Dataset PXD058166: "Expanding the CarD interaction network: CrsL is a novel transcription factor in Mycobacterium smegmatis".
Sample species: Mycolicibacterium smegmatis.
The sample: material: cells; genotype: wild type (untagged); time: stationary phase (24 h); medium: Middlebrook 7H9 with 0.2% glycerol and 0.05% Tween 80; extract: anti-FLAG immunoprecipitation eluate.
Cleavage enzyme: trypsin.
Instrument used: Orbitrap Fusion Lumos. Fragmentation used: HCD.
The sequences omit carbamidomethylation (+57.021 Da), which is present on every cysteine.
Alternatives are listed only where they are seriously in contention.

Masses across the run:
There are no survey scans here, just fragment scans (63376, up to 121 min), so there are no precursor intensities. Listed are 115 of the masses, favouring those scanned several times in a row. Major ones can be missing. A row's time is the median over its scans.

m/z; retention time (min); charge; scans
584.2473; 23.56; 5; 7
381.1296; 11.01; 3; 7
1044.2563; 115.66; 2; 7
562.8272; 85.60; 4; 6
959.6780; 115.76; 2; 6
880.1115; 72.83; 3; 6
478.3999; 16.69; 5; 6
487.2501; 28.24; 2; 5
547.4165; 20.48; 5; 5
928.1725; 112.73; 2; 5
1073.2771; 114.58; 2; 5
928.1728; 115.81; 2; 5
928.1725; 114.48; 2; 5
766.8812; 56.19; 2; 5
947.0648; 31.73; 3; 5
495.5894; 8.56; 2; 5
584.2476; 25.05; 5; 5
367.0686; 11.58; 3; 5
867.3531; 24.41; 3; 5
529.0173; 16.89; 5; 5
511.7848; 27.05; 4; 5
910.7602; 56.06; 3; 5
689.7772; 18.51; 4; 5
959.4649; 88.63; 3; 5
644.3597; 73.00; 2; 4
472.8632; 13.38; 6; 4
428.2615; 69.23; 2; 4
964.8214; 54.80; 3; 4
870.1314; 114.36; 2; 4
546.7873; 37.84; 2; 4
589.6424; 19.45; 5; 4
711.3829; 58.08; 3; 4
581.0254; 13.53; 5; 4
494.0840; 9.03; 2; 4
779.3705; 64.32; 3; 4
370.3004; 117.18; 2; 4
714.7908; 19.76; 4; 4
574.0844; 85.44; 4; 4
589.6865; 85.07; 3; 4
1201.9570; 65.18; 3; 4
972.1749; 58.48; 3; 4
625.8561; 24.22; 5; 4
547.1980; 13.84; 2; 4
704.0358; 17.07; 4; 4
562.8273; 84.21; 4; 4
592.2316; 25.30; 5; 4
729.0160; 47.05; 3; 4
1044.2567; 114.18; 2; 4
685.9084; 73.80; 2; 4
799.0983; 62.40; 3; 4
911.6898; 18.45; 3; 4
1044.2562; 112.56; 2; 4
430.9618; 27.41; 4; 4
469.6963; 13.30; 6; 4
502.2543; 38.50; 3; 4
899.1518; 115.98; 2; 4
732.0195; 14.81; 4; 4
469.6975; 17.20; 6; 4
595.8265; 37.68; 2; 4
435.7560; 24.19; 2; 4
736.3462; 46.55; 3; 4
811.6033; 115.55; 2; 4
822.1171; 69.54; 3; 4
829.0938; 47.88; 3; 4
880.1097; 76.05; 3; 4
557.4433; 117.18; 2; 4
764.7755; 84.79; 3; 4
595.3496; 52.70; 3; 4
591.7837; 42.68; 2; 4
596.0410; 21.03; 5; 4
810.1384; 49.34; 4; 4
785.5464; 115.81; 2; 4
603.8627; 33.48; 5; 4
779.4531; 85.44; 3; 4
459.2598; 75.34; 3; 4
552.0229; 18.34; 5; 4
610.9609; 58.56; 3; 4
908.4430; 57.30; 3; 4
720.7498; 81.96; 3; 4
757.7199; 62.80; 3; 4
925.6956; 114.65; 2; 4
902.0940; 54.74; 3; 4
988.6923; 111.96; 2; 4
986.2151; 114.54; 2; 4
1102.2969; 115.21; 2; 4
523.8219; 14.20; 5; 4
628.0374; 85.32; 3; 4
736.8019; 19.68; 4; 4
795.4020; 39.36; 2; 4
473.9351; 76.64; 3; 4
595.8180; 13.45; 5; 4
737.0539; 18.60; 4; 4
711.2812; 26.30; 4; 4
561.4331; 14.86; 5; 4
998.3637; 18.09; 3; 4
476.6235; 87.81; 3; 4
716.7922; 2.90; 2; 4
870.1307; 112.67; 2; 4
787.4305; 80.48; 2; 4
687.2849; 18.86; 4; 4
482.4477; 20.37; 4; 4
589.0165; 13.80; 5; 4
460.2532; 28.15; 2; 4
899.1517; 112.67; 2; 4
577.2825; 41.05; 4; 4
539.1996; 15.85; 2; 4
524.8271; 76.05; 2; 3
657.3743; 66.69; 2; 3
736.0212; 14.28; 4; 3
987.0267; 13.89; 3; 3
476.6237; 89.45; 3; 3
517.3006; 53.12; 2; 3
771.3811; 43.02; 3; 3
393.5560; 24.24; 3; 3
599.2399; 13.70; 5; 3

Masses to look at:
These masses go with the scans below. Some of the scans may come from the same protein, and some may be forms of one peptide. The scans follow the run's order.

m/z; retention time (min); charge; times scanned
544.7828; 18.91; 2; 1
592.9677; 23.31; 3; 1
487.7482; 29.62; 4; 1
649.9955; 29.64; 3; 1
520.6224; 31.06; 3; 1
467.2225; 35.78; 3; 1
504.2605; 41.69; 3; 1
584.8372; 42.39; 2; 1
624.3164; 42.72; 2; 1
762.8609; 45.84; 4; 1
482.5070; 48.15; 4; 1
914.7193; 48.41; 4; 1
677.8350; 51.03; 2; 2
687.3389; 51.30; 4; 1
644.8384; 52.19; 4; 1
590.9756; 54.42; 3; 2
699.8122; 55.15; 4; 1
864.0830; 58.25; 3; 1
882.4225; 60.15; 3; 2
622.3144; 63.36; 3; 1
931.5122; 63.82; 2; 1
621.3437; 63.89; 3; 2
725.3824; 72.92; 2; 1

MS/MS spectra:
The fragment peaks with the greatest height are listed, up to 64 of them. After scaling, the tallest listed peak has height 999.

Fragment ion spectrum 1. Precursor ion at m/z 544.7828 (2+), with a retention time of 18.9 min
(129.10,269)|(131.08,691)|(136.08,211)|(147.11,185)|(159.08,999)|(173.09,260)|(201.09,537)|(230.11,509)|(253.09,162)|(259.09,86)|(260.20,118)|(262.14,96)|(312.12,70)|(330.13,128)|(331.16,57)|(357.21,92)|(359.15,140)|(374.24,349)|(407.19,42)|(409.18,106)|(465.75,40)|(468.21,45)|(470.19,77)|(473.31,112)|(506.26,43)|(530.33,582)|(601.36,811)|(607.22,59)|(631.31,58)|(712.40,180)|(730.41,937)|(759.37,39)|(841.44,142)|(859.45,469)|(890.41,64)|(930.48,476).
Assignment: SAAEEAGVNLK [secure, 99%]
Peak assignments:
| m/z | ion |
|---|---|
| 129.10 | y1-H2O |
| 131.08 | a2 |
| 147.11 | y1 |
| 159.08 | b2 |
| 173.09 | internal AE-CO |
| 201.09 | internal AE |
| 230.11 | b3 |
| 259.09 | internal EE |
| 260.20 | y2 |
| 312.12 | internal AEE-H2O |
| 330.13 | internal AEE |
| 331.16 | a4 |
| 357.21 | y3-NH3 |
| 359.15 | b4 |
| 374.24 | y3 |
| 465.75 | y9(2+) |
| 470.19 | b5-H2O |
| 473.31 | y4 |
| 530.33 | y5 |
| 601.36 | y6 |
| 712.40 | y7-H2O |
| 730.41 | y7 |
| 841.44 | y8-H2O |
| 859.45 | y8 |
| 930.48 | y9 |

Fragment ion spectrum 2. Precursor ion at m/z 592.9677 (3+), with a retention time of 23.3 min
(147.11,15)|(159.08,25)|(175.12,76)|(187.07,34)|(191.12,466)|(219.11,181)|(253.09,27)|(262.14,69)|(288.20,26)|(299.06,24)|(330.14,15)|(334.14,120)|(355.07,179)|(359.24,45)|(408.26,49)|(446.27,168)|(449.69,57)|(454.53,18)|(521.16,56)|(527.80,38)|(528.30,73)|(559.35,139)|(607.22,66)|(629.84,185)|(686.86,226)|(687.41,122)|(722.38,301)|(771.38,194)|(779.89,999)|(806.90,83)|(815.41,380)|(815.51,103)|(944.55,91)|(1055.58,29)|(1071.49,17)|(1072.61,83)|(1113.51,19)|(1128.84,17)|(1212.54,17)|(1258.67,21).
Assignment: FADANGEQEKQISAIR [secure, 99%]
Peak assignments:
| m/z | ion |
|---|---|
| 159.08 | internal SA |
| 175.12 | y1 |
| 187.07 | internal AD |
| 191.12 | a2 |
| 219.11 | b2 |
| 288.20 | y2 |
| 334.14 | b3 |
| 359.24 | y3 |
| 408.26 | y7(2+) |
| 446.27 | y4 |
| 527.80 | y9-H2O(2+) |
| 528.30 | y9-NH3(2+) |
| 559.35 | y5 |
| 629.84 | y11(2+) |
| 686.86 | y12(2+) |
| 687.41 | y6 |
| 722.38 | y13(2+) |
| 771.38 | y14-NH3(2+) |
| 779.89 | y14(2+) |
| 806.90 | y15-NH3(2+) |
| 815.41 | y15(2+) |
| 815.51 | y7 |
| 944.55 | y8 |
| 1055.58 | y9-NH3 |
| 1072.61 | y9 |
| 1258.67 | y11 |

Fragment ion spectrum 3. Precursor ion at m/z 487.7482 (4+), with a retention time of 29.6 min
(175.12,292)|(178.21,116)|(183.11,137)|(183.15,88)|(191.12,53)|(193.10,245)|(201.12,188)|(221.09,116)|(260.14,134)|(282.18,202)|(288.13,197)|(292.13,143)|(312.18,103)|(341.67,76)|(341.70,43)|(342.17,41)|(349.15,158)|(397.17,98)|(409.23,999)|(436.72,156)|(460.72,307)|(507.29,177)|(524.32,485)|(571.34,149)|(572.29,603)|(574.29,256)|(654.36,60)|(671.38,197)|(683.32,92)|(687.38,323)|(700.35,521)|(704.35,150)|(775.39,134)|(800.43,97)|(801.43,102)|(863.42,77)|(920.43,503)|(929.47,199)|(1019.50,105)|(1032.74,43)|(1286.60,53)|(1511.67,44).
Assignment: NKPIAFEEVGYQYPHR [secure, 99%]
Peak assignments:
| m/z | ion |
|---|---|
| 175.12 | y1 |
| 193.10 | internal GY-CO |
| 221.09 | internal GY |
| 282.18 | internal PIA |
| 292.13 | internal YQ |
| 312.18 | y2 |
| 349.15 | internal GYQ |
| 409.23 | y3 |
| 460.72 | y7(2+) |
| 507.29 | b5-NH3 |
| 524.32 | b5 |
| 572.29 | y4 |
| 654.36 | b6-NH3 |
| 671.38 | b6 |
| 683.32 | y5-NH3 |
| 700.35 | y5 |
| 800.43 | b7 |
| 863.42 | y6 |
| 920.43 | y7 |
| 929.47 | b8 |
| 1019.50 | y8 |

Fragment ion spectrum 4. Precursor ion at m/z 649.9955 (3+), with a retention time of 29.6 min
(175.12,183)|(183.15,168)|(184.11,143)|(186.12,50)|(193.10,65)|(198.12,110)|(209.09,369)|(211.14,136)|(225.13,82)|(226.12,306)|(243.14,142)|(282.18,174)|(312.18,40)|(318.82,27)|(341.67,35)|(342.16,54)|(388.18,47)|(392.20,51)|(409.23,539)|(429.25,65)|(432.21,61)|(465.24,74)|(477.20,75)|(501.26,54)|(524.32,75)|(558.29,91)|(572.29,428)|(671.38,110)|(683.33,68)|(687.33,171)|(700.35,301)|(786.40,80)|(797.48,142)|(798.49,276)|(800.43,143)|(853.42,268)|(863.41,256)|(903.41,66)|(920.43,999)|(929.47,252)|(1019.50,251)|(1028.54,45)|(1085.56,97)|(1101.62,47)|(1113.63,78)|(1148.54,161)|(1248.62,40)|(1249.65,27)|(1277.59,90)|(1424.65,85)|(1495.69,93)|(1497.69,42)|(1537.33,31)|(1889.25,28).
The same neutral mass as scan 3, in a different charge state and at about the same time. Shared peaks include that scan's y1, y2, y3, y4, y5, y6, y7 and y8.
Assignment: NKPIAFEEVGYQYPHR [secure, 99%]
Peak assignments:
| m/z | ion |
|---|---|
| 175.12 | y1 |
| 183.15 | internal PI-CO |
| 211.14 | internal PI |
| 225.13 | b2-H2O |
| 226.12 | b2-NH3 |
| 243.14 | b2 |
| 282.18 | internal PIA |
| 312.18 | y2 |
| 342.16 | y5-NH3(2+) |
| 392.20 | y3-NH3 |
| 409.23 | y3 |
| 429.25 | internal PIAF |
| 432.21 | y6(2+) |
| 465.24 | b8(2+) |
| 477.20 | internal AFEE |
| 524.32 | b5 |
| 558.29 | internal PIAFE |
| 572.29 | y4 |
| 671.38 | b6 |
| 683.33 | y5-NH3 |
| 687.33 | internal PIAFEE |
| 700.35 | y5 |
| 800.43 | b7 |
| 853.42 | y14(2+) |
| 863.41 | y6 |
| 903.41 | y7-NH3 |
| 920.43 | y7 |
| 929.47 | b8 |
| 1019.50 | y8 |
| 1028.54 | b9 |
| 1085.56 | b10 |
| 1148.54 | y9 |
| 1248.62 | b11 |
| 1277.59 | y10 |
| 1424.65 | y11 |
| 1495.69 | y12 |

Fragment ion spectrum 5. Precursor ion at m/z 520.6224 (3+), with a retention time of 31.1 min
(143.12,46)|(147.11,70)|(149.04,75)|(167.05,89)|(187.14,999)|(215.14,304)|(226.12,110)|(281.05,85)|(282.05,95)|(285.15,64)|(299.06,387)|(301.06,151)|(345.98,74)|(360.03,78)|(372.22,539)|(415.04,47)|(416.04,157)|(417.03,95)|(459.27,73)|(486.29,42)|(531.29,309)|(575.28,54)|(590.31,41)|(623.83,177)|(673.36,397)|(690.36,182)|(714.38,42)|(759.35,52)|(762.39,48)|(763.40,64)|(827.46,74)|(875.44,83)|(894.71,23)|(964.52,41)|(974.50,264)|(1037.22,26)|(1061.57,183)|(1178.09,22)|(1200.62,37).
Assignment: TLVGQPHLNLDPQK [secure, 99%]
Peak assignments:
| m/z | ion |
|---|---|
| 147.11 | y1 |
| 187.14 | a2 |
| 215.14 | b2 |
| 226.12 | internal QP |
| 285.15 | internal VGQ |
| 372.22 | y3 |
| 531.29 | y9(2+) |
| 623.83 | y11(2+) |
| 673.36 | y12(2+) |
| 690.36 | internal PHLNLD |
| 714.38 | y6 |
| 827.46 | y7 |
| 964.52 | y8 |
| 1061.57 | y9 |

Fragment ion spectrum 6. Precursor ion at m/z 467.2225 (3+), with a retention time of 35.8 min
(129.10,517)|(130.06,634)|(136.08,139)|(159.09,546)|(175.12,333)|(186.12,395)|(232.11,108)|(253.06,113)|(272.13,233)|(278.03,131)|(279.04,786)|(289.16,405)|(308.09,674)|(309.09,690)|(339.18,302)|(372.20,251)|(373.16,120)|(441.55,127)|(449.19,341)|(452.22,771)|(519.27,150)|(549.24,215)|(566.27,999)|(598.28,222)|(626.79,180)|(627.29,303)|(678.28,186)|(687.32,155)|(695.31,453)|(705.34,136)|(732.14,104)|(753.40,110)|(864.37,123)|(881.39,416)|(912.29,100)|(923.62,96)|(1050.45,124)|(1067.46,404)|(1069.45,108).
Assignment: FGKWWENYNR [secure, 99%]
Peak assignments:
| m/z | ion |
|---|---|
| 136.08 | Y immonium |
| 159.09 | W immonium |
| 175.12 | y1 |
| 186.12 | internal GK |
| 272.13 | y2-NH3 |
| 289.16 | y2 |
| 372.20 | internal GKW |
| 373.16 | internal WW |
| 452.22 | y3 |
| 519.27 | b4 |
| 549.24 | y4-NH3 |
| 566.27 | y4 |
| 598.28 | y8(2+) |
| 626.79 | y9(2+) |
| 678.28 | y5-NH3 |
| 695.31 | y5 |
| 705.34 | b5 |
| 864.37 | y6-NH3 |
| 881.39 | y6 |
| 1050.45 | y7-NH3 |
| 1067.46 | y7 |

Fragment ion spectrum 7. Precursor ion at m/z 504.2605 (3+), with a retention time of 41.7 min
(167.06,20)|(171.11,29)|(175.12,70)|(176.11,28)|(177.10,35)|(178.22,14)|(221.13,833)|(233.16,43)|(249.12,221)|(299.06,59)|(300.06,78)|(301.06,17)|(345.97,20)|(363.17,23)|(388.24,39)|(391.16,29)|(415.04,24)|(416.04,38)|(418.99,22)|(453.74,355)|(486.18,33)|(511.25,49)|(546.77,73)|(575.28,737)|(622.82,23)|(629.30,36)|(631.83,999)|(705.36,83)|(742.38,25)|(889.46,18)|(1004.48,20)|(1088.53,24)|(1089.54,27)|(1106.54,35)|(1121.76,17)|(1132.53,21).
Assignment: TFIGADFIEEGRR [secure, 99%]
Peak assignments:
| m/z | ion |
|---|---|
| 171.11 | internal IG |
| 175.12 | y1 |
| 221.13 | a2 |
| 249.12 | b2 |
| 388.24 | y3 |
| 391.16 | internal GADF |
| 453.74 | y7(2+) |
| 511.25 | y8(2+) |
| 546.77 | y9(2+) |
| 575.28 | y10(2+) |
| 622.82 | y11-H2O(2+) |
| 629.30 | y5-NH3 |
| 631.83 | y11(2+) |
| 705.36 | y12(2+) |
| 742.38 | y6-NH3 |
| 1004.48 | y8-NH3 |
| 1132.53 | y10-NH3 |

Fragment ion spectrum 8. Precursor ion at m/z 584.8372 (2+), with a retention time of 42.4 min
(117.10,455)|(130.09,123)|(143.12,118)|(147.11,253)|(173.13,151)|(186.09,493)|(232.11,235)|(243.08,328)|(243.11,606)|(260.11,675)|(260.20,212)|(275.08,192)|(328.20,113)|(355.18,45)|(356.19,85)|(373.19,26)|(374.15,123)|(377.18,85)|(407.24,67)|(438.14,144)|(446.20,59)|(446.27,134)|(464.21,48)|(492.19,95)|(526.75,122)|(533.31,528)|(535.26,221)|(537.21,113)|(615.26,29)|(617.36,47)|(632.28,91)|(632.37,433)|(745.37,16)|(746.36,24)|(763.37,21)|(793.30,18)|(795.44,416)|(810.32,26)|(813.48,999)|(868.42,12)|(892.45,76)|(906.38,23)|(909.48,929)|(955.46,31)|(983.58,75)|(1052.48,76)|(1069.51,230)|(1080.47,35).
Assignment: NAGIPVILTDR [probable, 90%]
Peak assignments:
| m/z | ion |
|---|---|
| 186.09 | b2 |
| 243.11 | b3 |
| 328.20 | a4 |
| 356.19 | b4 |
| 373.19 | y3-H2O |
| 407.24 | y7(2+) |
| 617.36 | y5 |
| 813.48 | y7 |
| 983.58 | y9 |
Probable co-eluting peptide: VCNYVSWIK [z=2] - y1 147.11, b2 260.11, y2 260.20, b3 374.15, y3 446.27, y4 533.31, b4 537.21, y5 632.37, y6 795.44, y7 909.48, y8 1069.51

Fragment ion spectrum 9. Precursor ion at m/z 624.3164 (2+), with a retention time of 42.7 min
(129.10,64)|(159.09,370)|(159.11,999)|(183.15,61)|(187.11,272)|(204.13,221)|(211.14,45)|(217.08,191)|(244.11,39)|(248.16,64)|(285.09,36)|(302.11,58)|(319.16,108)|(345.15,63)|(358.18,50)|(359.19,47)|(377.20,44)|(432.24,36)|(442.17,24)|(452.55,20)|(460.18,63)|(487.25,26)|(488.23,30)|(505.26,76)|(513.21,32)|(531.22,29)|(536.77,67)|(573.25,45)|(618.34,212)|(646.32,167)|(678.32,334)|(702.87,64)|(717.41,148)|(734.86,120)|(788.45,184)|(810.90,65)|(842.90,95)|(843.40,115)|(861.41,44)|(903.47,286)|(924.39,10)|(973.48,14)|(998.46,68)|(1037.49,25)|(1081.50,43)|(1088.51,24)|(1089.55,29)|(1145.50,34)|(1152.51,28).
Assignment: TGWDAVLQETK [secure, 99%]
Peak assignments:
| m/z | ion |
|---|---|
| 129.10 | y1-H2O |
| 159.09 | W immonium |
| 248.16 | y2 |
| 345.15 | b3 |
| 359.19 | y3-H2O |
| 377.20 | y3 |
| 442.17 | b4-H2O |
| 460.18 | b4 |
| 487.25 | y4-H2O |
| 488.23 | y4-NH3 |
| 505.26 | y4 |
| 513.21 | b5-H2O |
| 531.22 | b5 |
| 536.77 | y9-NH3(2+) |
| 618.34 | y5 |
| 717.41 | y6 |
| 788.45 | y7 |
| 903.47 | y8 |
| 1089.55 | y9 |

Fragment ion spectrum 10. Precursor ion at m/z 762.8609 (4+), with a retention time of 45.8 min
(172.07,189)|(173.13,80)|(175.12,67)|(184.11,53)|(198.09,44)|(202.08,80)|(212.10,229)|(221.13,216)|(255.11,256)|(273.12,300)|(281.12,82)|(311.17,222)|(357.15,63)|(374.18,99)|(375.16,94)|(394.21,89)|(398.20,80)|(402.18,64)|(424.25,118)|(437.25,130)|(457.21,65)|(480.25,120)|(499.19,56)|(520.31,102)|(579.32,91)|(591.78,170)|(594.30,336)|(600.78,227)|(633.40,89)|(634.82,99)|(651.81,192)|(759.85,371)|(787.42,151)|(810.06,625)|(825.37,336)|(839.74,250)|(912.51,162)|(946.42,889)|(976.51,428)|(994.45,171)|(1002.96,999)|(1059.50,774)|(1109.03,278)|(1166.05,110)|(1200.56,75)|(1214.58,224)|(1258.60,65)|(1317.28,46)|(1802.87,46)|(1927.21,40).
Assignment: GNTFNSPNVLLNQMTDDERDAHVAAYR [secure, 99%]
Peak assignments:
| m/z | ion |
|---|---|
| 172.07 | b2 |
| 175.12 | y1 |
| 184.11 | internal PN-CO |
| 202.08 | internal NS |
| 212.10 | internal PN |
| 255.11 | b3-H2O |
| 273.12 | b3 |
| 311.17 | internal PNV |
| 394.21 | y7(2+) |
| 398.20 | internal SPNV |
| 402.18 | b4-H2O |
| 424.25 | internal PNVL |
| 480.25 | y4 |
| 579.32 | y5 |
| 594.30 | y10(2+) |
| 651.81 | y11(2+) |
| 759.85 | y13(2+) |
| 787.42 | y7 |
| 810.06 | y21(3+) |
| 825.37 | y14(2+) |
| 946.42 | y16(2+) |
| 994.45 | y17-NH3(2+) |
| 1002.96 | y17(2+) |
| 1059.50 | y18(2+) |
| 1109.03 | y19(2+) |
| 1166.05 | y20(2+) |
| 1214.58 | y21(2+) |

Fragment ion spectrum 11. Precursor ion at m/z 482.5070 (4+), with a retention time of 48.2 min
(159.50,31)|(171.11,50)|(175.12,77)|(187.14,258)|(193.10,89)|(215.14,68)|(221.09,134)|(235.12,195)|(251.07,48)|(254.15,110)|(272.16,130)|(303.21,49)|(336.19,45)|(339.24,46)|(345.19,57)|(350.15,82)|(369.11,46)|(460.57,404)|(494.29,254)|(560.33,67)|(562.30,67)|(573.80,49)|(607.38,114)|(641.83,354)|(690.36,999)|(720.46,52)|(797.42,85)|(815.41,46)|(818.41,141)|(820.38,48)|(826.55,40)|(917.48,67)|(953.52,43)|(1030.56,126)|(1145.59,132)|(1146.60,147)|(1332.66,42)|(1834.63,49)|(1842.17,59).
Assignment: YGLTIPHDLVEEAWKR [secure, 99%]
Peak assignments:
| m/z | ion |
|---|---|
| 171.11 | internal GL |
| 175.12 | y1 |
| 187.14 | internal LT-CO |
| 193.10 | a2 |
| 215.14 | internal LT |
| 221.09 | b2 |
| 235.12 | internal PH |
| 254.15 | internal GLT-H2O |
| 272.16 | internal GLT |
| 303.21 | y2 |
| 336.19 | y5-H2O(2+) |
| 345.19 | y5(2+) |
| 350.15 | internal PHD |
| 460.57 | y11(3+) |
| 560.33 | y4 |
| 562.30 | internal PHDLV |
| 641.83 | y10(2+) |
| 690.36 | y11(2+) |
| 797.42 | y13(2+) |
| 818.41 | y6 |
| 917.48 | y7 |
| 1030.56 | y8 |
| 1145.59 | y9 |
| 1146.60 | y9+i |

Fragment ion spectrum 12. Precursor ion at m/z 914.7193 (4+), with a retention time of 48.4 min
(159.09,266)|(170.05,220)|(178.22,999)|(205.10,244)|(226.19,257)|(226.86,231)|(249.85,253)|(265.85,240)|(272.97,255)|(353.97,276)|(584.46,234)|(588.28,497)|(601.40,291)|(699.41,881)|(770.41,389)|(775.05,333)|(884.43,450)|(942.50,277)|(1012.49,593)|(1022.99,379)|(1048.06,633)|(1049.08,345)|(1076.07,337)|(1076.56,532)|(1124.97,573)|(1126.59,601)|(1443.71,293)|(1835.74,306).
Assignment: RAGQWVADQYASATGPVNIVQLEGTTGADPAIDRK [uncertain, 60%]
Peak assignments:
| m/z | ion |
|---|---|
| 159.09 | W immonium |
| 588.28 | b10(2+) |
| 699.41 | y6 |
| 884.43 | b8 |
| 942.50 | y9 |
| 1012.49 | b9 |
| 1076.07 | y21(2+) |
| 1076.56 | y21(2+)+i |
| 1126.59 | y22(2+) |

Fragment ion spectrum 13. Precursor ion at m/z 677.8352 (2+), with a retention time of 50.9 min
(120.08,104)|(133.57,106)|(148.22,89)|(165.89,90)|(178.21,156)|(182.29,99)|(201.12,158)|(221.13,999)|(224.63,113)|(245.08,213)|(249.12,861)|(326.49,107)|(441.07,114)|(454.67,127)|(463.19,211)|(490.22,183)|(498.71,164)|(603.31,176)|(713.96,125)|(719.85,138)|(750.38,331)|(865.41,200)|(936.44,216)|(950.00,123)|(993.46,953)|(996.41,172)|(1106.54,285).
Assignment: TFIGADFIEEGR [secure, 99%]
Peak assignments:
| m/z | ion |
|---|---|
| 120.08 | F immonium |
| 221.13 | a2 |
| 249.12 | b2 |
| 490.22 | y4 |
| 603.31 | y5 |
| 750.38 | y6 |
| 865.41 | y7 |
| 936.44 | y8 |
| 993.46 | y9 |
| 1106.54 | y10 |

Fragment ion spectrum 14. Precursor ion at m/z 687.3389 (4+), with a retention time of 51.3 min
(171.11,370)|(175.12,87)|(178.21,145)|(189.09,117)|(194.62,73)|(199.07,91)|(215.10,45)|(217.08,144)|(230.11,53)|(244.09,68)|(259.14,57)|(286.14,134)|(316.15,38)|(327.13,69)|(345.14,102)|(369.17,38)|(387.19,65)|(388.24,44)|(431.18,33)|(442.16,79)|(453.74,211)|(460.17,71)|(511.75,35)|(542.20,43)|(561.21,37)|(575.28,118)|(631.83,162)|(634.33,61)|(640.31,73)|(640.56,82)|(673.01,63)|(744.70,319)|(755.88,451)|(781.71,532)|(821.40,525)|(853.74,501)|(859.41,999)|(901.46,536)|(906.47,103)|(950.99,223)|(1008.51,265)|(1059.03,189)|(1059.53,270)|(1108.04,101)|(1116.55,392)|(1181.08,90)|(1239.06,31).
Relative to scan 7, this peptide measures about 1235.57 Da heavier. Recurring here: scan 7's y1, y3, y7(2+), y10(2+) and y11(2+).
Assignment: AVDTQDTDVYKTFIGADFIEEGRR [secure, 99%]
Peak assignments:
| m/z | ion |
|---|---|
| 171.11 | b2 |
| 175.12 | y1 |
| 189.09 | internal DT-CO |
| 194.62 | y3(2+) |
| 199.07 | internal DT-H2O |
| 215.10 | internal VD |
| 217.08 | internal DT |
| 230.11 | internal TQ |
| 244.09 | internal QD |
| 259.14 | y4(2+) |
| 286.14 | b3 |
| 316.15 | internal VDT |
| 327.13 | internal DTQ-H2O |
| 345.14 | internal DTQ |
| 369.17 | b4-H2O |
| 387.19 | b4 |
| 388.24 | y3 |
| 431.18 | internal DTDV |
| 453.74 | y7(2+) |
| 460.17 | internal DTQD |
| 575.28 | y10(2+) |
| 631.83 | y11(2+) |
| 634.33 | y16(3+) |
| 744.70 | y19(3+) |
| 755.88 | y13(2+) |
| 859.41 | y22(3+) |
| 901.46 | y15(2+) |
| 906.47 | y7 |
| 950.99 | y16(2+) |
| 1008.51 | y17(2+) |
| 1059.03 | y18(2+) |
| 1059.53 | y18(2+)+i |
| 1108.04 | y19-NH3(2+) |
| 1116.55 | y19(2+) |

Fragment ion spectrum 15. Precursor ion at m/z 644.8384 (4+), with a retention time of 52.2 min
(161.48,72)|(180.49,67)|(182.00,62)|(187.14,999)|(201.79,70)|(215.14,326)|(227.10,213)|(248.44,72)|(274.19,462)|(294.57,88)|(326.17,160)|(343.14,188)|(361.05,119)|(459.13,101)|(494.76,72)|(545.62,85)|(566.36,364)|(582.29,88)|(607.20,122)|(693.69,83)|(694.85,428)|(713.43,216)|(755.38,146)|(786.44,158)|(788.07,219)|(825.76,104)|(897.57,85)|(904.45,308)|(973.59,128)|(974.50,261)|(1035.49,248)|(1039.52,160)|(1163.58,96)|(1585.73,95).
Against scan 5, the neutral mass is about 1016.48 Da heavier. Shared peaks include scan 5's b2. Moved by the same mass, divided by the ion's charge: scan 5's y1 to 1163.58 (y9 here), y9(2+) to 1039.52 (y17(2+) here).
Assignment: TLVGQPHLNLDPQKMWTLDDVR [probable, 90%]
Peak assignments:
| m/z | ion |
|---|---|
| 187.14 | a2 |
| 215.14 | b2 |
| 274.19 | y2 |
| 326.17 | internal LDP |
| 582.29 | y9(2+) |
| 694.85 | y11(2+) |
| 788.07 | y20(3+) |
| 825.76 | y21(3+) |
| 904.45 | y7 |
| 1035.49 | y8 |
| 1039.52 | y17(2+) |
| 1163.58 | y9 |

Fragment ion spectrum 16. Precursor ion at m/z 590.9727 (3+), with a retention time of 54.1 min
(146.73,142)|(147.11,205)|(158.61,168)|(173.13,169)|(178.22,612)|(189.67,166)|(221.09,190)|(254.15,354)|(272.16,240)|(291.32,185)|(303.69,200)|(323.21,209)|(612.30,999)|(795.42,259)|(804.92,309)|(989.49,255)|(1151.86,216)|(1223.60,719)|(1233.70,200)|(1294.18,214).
Against scan 11, this peptide measures about 156.10 Da lighter. Recurring here: scan 11's b2. Shifted by that mass, divided by the ion's charge: that scan's y2 to 147.11 (y1 here), y9 to 989.49 (y8 here), y11(2+) to 612.30 (y10(2+) here).
Assignment: YGLTIPHDLVEEAWK [probable, 90%]
Peak assignments:
| m/z | ion |
|---|---|
| 147.11 | y1 |
| 221.09 | b2 |
| 254.15 | internal GLT-H2O |
| 272.16 | internal GLT |
| 612.30 | y10(2+) |
| 795.42 | y14-H2O(2+) |
| 989.49 | y8 |
| 1223.60 | y10 |

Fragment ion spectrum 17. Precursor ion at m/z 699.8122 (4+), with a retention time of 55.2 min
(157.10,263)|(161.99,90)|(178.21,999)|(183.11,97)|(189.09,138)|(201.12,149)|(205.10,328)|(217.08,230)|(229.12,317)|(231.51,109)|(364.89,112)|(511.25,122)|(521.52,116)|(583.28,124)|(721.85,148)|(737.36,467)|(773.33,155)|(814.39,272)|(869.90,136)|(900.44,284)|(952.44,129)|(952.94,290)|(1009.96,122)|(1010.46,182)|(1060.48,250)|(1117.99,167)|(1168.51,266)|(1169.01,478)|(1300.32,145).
Assignment: IDTMTDTDFEWFEHKYPGWYSK [probable, 90%]
Peak assignments:
| m/z | ion |
|---|---|
| 189.09 | internal DT-CO |
| 201.12 | a2 |
| 217.08 | internal DT |
| 229.12 | b2 |
| 583.28 | y4 |
| 737.36 | y6 |
| 814.39 | y12(2+) |
| 869.90 | y13-H2O(2+) |
| 952.44 | y14(2+) |
| 952.94 | y14(2+)+i |
| 1009.96 | y15(2+) |
| 1010.46 | y15(2+)+i |
| 1060.48 | y16(2+) |
| 1117.99 | y17(2+) |
| 1168.51 | y18(2+) |
| 1169.01 | y18(2+)+i |

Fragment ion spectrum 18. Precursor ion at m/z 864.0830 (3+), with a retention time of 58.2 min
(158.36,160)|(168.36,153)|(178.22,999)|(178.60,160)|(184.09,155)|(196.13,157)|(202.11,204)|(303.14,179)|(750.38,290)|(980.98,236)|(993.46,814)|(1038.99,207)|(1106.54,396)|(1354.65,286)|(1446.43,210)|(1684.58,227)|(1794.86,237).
Relative to scan 13, the neutral mass is about 1235.57 Da heavier. Shared peaks include that scan's y6, y9 and y10.
Assignment: AVDTQDTDVYKTFIGADFIEEGR [uncertain, 60%]
Peak assignments:
| m/z | ion |
|---|---|
| 750.38 | y6 |
| 980.98 | y17(2+) |
| 993.46 | y9 |
| 1106.54 | y10 |
| 1354.65 | y12 |

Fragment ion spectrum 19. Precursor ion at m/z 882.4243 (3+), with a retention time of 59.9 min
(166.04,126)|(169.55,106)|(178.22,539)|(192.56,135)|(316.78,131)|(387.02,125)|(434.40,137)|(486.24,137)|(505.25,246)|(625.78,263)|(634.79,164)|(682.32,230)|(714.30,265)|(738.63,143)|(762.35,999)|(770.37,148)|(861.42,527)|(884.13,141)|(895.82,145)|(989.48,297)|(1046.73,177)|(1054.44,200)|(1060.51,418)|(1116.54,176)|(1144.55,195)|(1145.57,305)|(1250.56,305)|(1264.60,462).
Assignment: APGSEGGSAPDGALTLGFAQVGAESGWR [probable, 90%]
Peak assignments:
| m/z | ion |
|---|---|
| 486.24 | y9-H2O(2+) |
| 505.25 | y4 |
| 714.30 | b9 |
| 762.35 | y7 |
| 861.42 | y8 |
| 989.48 | y9 |
| 1054.44 | b13 |
| 1060.51 | y10 |
| 1250.56 | b15-H2O |
| 1264.60 | y12 |

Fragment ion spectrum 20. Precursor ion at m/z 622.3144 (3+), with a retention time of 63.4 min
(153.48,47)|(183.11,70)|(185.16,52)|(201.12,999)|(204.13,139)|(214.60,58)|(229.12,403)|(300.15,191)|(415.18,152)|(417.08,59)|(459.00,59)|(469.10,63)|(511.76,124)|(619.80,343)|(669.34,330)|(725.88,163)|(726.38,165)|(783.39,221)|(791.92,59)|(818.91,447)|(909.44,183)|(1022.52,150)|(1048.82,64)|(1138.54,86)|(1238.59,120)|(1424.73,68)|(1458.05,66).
Assignment: DLADIVTDLGYVRDDGK [secure, 99%]
Peak assignments:
| m/z | ion |
|---|---|
| 201.12 | a2 |
| 204.13 | y2 |
| 229.12 | b2 |
| 300.15 | b3 |
| 415.18 | b4 |
| 511.76 | y9(2+) |
| 619.80 | y11(2+) |
| 669.34 | y12(2+) |
| 725.88 | y13(2+) |
| 726.38 | y13(2+)+i |
| 783.39 | y14(2+) |
| 818.91 | y15(2+) |
| 909.44 | y8 |
| 1022.52 | y9 |
| 1238.59 | y11 |

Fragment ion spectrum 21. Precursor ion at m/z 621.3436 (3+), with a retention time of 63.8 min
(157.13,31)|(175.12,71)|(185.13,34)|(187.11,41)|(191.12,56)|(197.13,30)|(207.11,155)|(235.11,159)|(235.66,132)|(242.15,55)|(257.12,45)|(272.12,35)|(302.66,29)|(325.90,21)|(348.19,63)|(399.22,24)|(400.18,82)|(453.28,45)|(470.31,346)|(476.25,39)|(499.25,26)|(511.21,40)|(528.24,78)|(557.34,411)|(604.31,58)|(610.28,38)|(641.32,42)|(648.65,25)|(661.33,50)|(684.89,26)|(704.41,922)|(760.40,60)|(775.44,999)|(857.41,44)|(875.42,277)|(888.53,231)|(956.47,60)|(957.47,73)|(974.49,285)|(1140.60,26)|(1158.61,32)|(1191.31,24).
Assignment: SFIQQGVDVIAFSPVVR [secure, 99%]
Peak assignments:
| m/z | ion |
|---|---|
| 157.13 | internal IA-CO |
| 175.12 | y1 |
| 185.13 | internal IA |
| 197.13 | internal PV |
| 207.11 | a2 |
| 235.11 | b2 |
| 235.66 | y4(2+) |
| 242.15 | internal IQ |
| 257.12 | internal QQ |
| 272.12 | internal GVD |
| 348.19 | b3 |
| 399.22 | internal DVIA |
| 400.18 | internal QGVD |
| 453.28 | y4-NH3 |
| 470.31 | y4 |
| 476.25 | b4 |
| 557.34 | y5 |
| 604.31 | b5 |
| 661.33 | b6 |
| 704.41 | y6 |
| 760.40 | b7 |
| 775.44 | y7 |
| 857.41 | b8-H2O |
| 875.42 | b8 |
| 888.53 | y8 |
| 956.47 | b9-H2O |
| 957.47 | b9-H2O+i |
| 974.49 | b9 |
| 1140.60 | b11-H2O |
| 1158.61 | b11 |

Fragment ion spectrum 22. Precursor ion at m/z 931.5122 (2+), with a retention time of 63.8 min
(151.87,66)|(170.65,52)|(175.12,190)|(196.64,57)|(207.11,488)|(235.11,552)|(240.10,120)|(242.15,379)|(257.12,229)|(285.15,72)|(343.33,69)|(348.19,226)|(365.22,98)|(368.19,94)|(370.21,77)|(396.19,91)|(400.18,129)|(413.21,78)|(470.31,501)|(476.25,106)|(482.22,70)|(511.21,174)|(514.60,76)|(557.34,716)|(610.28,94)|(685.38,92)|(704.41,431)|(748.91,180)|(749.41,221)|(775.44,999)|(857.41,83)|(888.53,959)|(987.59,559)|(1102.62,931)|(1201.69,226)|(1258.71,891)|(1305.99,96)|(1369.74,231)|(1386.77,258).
Same neutral mass as scan 21, at another charge and at about the same time. Shared peaks include scan 21's b3, b4, y1, y4, y5, y6, y7 and y8.
Assignment: SFIQQGVDVIAFSPVVR [secure, 99%]
Peak assignments:
| m/z | ion |
|---|---|
| 175.12 | y1 |
| 207.11 | a2 |
| 235.11 | b2 |
| 242.15 | internal IQ |
| 257.12 | internal QQ |
| 285.15 | internal QGV |
| 348.19 | b3 |
| 370.21 | internal IQQ |
| 400.18 | internal QGVD |
| 413.21 | internal QQGV |
| 470.31 | y4 |
| 476.25 | b4 |
| 557.34 | y5 |
| 704.41 | y6 |
| 748.91 | y14-H2O(2+) |
| 749.41 | y14-H2O(2+)+i |
| 775.44 | y7 |
| 857.41 | b8-H2O |
| 888.53 | y8 |
| 987.59 | y9 |
| 1102.62 | y10 |
| 1201.69 | y11 |
| 1258.71 | y12 |
| 1369.74 | y13-NH3 |
| 1386.77 | y13 |

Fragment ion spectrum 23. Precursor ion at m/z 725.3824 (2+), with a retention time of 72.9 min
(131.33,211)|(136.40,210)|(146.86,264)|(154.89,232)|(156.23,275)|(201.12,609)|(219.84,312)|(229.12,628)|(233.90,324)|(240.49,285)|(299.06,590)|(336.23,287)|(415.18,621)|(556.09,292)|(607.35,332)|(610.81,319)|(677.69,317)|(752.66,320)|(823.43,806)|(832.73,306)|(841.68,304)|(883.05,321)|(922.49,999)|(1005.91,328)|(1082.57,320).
Relative to scan 20, this peptide measures about 415.17 Da lighter. Recurring here: scan 20's b2 and b4. Shifted by that mass: scan 20's y9 to 607.35 (y5 here), y11 to 823.43 (y7 here).
Assignment: DLADIVTDLGYVR [probable, 90%]
Peak assignments:
| m/z | ion |
|---|---|
| 201.12 | a2 |
| 229.12 | b2 |
| 415.18 | b4 |
| 607.35 | y5 |
| 823.43 | y7 |
| 922.49 | y8 |

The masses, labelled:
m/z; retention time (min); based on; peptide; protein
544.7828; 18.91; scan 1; SAAEEAGVNLK; ABC transporter periplasmic-binding protein YtfQ (A0QT50)
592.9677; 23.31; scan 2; FADANGEQEKQISAIR; ABC transporter periplasmic-binding protein YtfQ (A0QT50)
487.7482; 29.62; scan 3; NKPIAFEEVGYQYPHR; mimA
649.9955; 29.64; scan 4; NKPIAFEEVGYQYPHR; mimA
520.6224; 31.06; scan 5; TLVGQPHLNLDPQK; mimA
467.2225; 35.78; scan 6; FGKWWENYNR; mimA
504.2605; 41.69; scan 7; TFIGADFIEEGRR; ABC transporter periplasmic-binding protein YtfQ (A0QT50)
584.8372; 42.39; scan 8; NAGIPVILTDR; ABC transporter periplasmic-binding protein YtfQ (A0QT50)
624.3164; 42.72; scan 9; TGWDAVLQETK; ABC transporter periplasmic-binding protein YtfQ (A0QT50)
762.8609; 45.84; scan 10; GNTFNSPNVLLNQMTDDERDAHVAAYR; mimA
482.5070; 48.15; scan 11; YGLTIPHDLVEEAWKR; mimA
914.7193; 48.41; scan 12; RAGQWVADQYASATGPVNIVQLEGTTGADPAIDRK (uncertain); ABC transporter periplasmic-binding protein YtfQ (A0QT50), if the peptide is right
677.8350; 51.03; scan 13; TFIGADFIEEGR; ABC transporter periplasmic-binding protein YtfQ (A0QT50)
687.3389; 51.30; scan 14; AVDTQDTDVYKTFIGADFIEEGRR; ABC transporter periplasmic-binding protein YtfQ (A0QT50)
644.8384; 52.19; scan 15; TLVGQPHLNLDPQKMWTLDDVR; mimA
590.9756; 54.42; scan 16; YGLTIPHDLVEEAWK; mimA
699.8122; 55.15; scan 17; IDTMTDTDFEWFEHKYPGWYSK; mimA
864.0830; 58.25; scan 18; AVDTQDTDVYKTFIGADFIEEGR (uncertain); ABC transporter periplasmic-binding protein YtfQ (A0QT50), if the peptide is right
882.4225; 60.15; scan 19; APGSEGGSAPDGALTLGFAQVGAESGWR; ABC transporter periplasmic-binding protein YtfQ (A0QT50)
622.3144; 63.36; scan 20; DLADIVTDLGYVRDDGK; mimA
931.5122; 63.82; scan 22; SFIQQGVDVIAFSPVVR; ABC transporter periplasmic-binding protein YtfQ (A0QT50)
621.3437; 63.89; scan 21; SFIQQGVDVIAFSPVVR; ABC transporter periplasmic-binding protein YtfQ (A0QT50)
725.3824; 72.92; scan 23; DLADIVTDLGYVR; mimA

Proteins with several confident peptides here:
- Scans 1, 2, 7, 8, 9, 13, 14, 19, 21 and 22: 9 peptides of ABC transporter periplasmic-binding protein YtfQ (MSMEG_1712, A0QT50). These scans cover residues 26-53 and 62-151 of its 328 residues. Scans 12 and 18 may belong here too.
- Scans 3, 4, 5, 6, 10, 11, 15, 16, 17, 20 and 23: 10 peptides of Propane 2-monooxygenase, hydroxylase component large subunit (mimA, A0QTU8). These scans cover residues 310-325, 350-381, 388-403 and 471-536 of its 542 residues.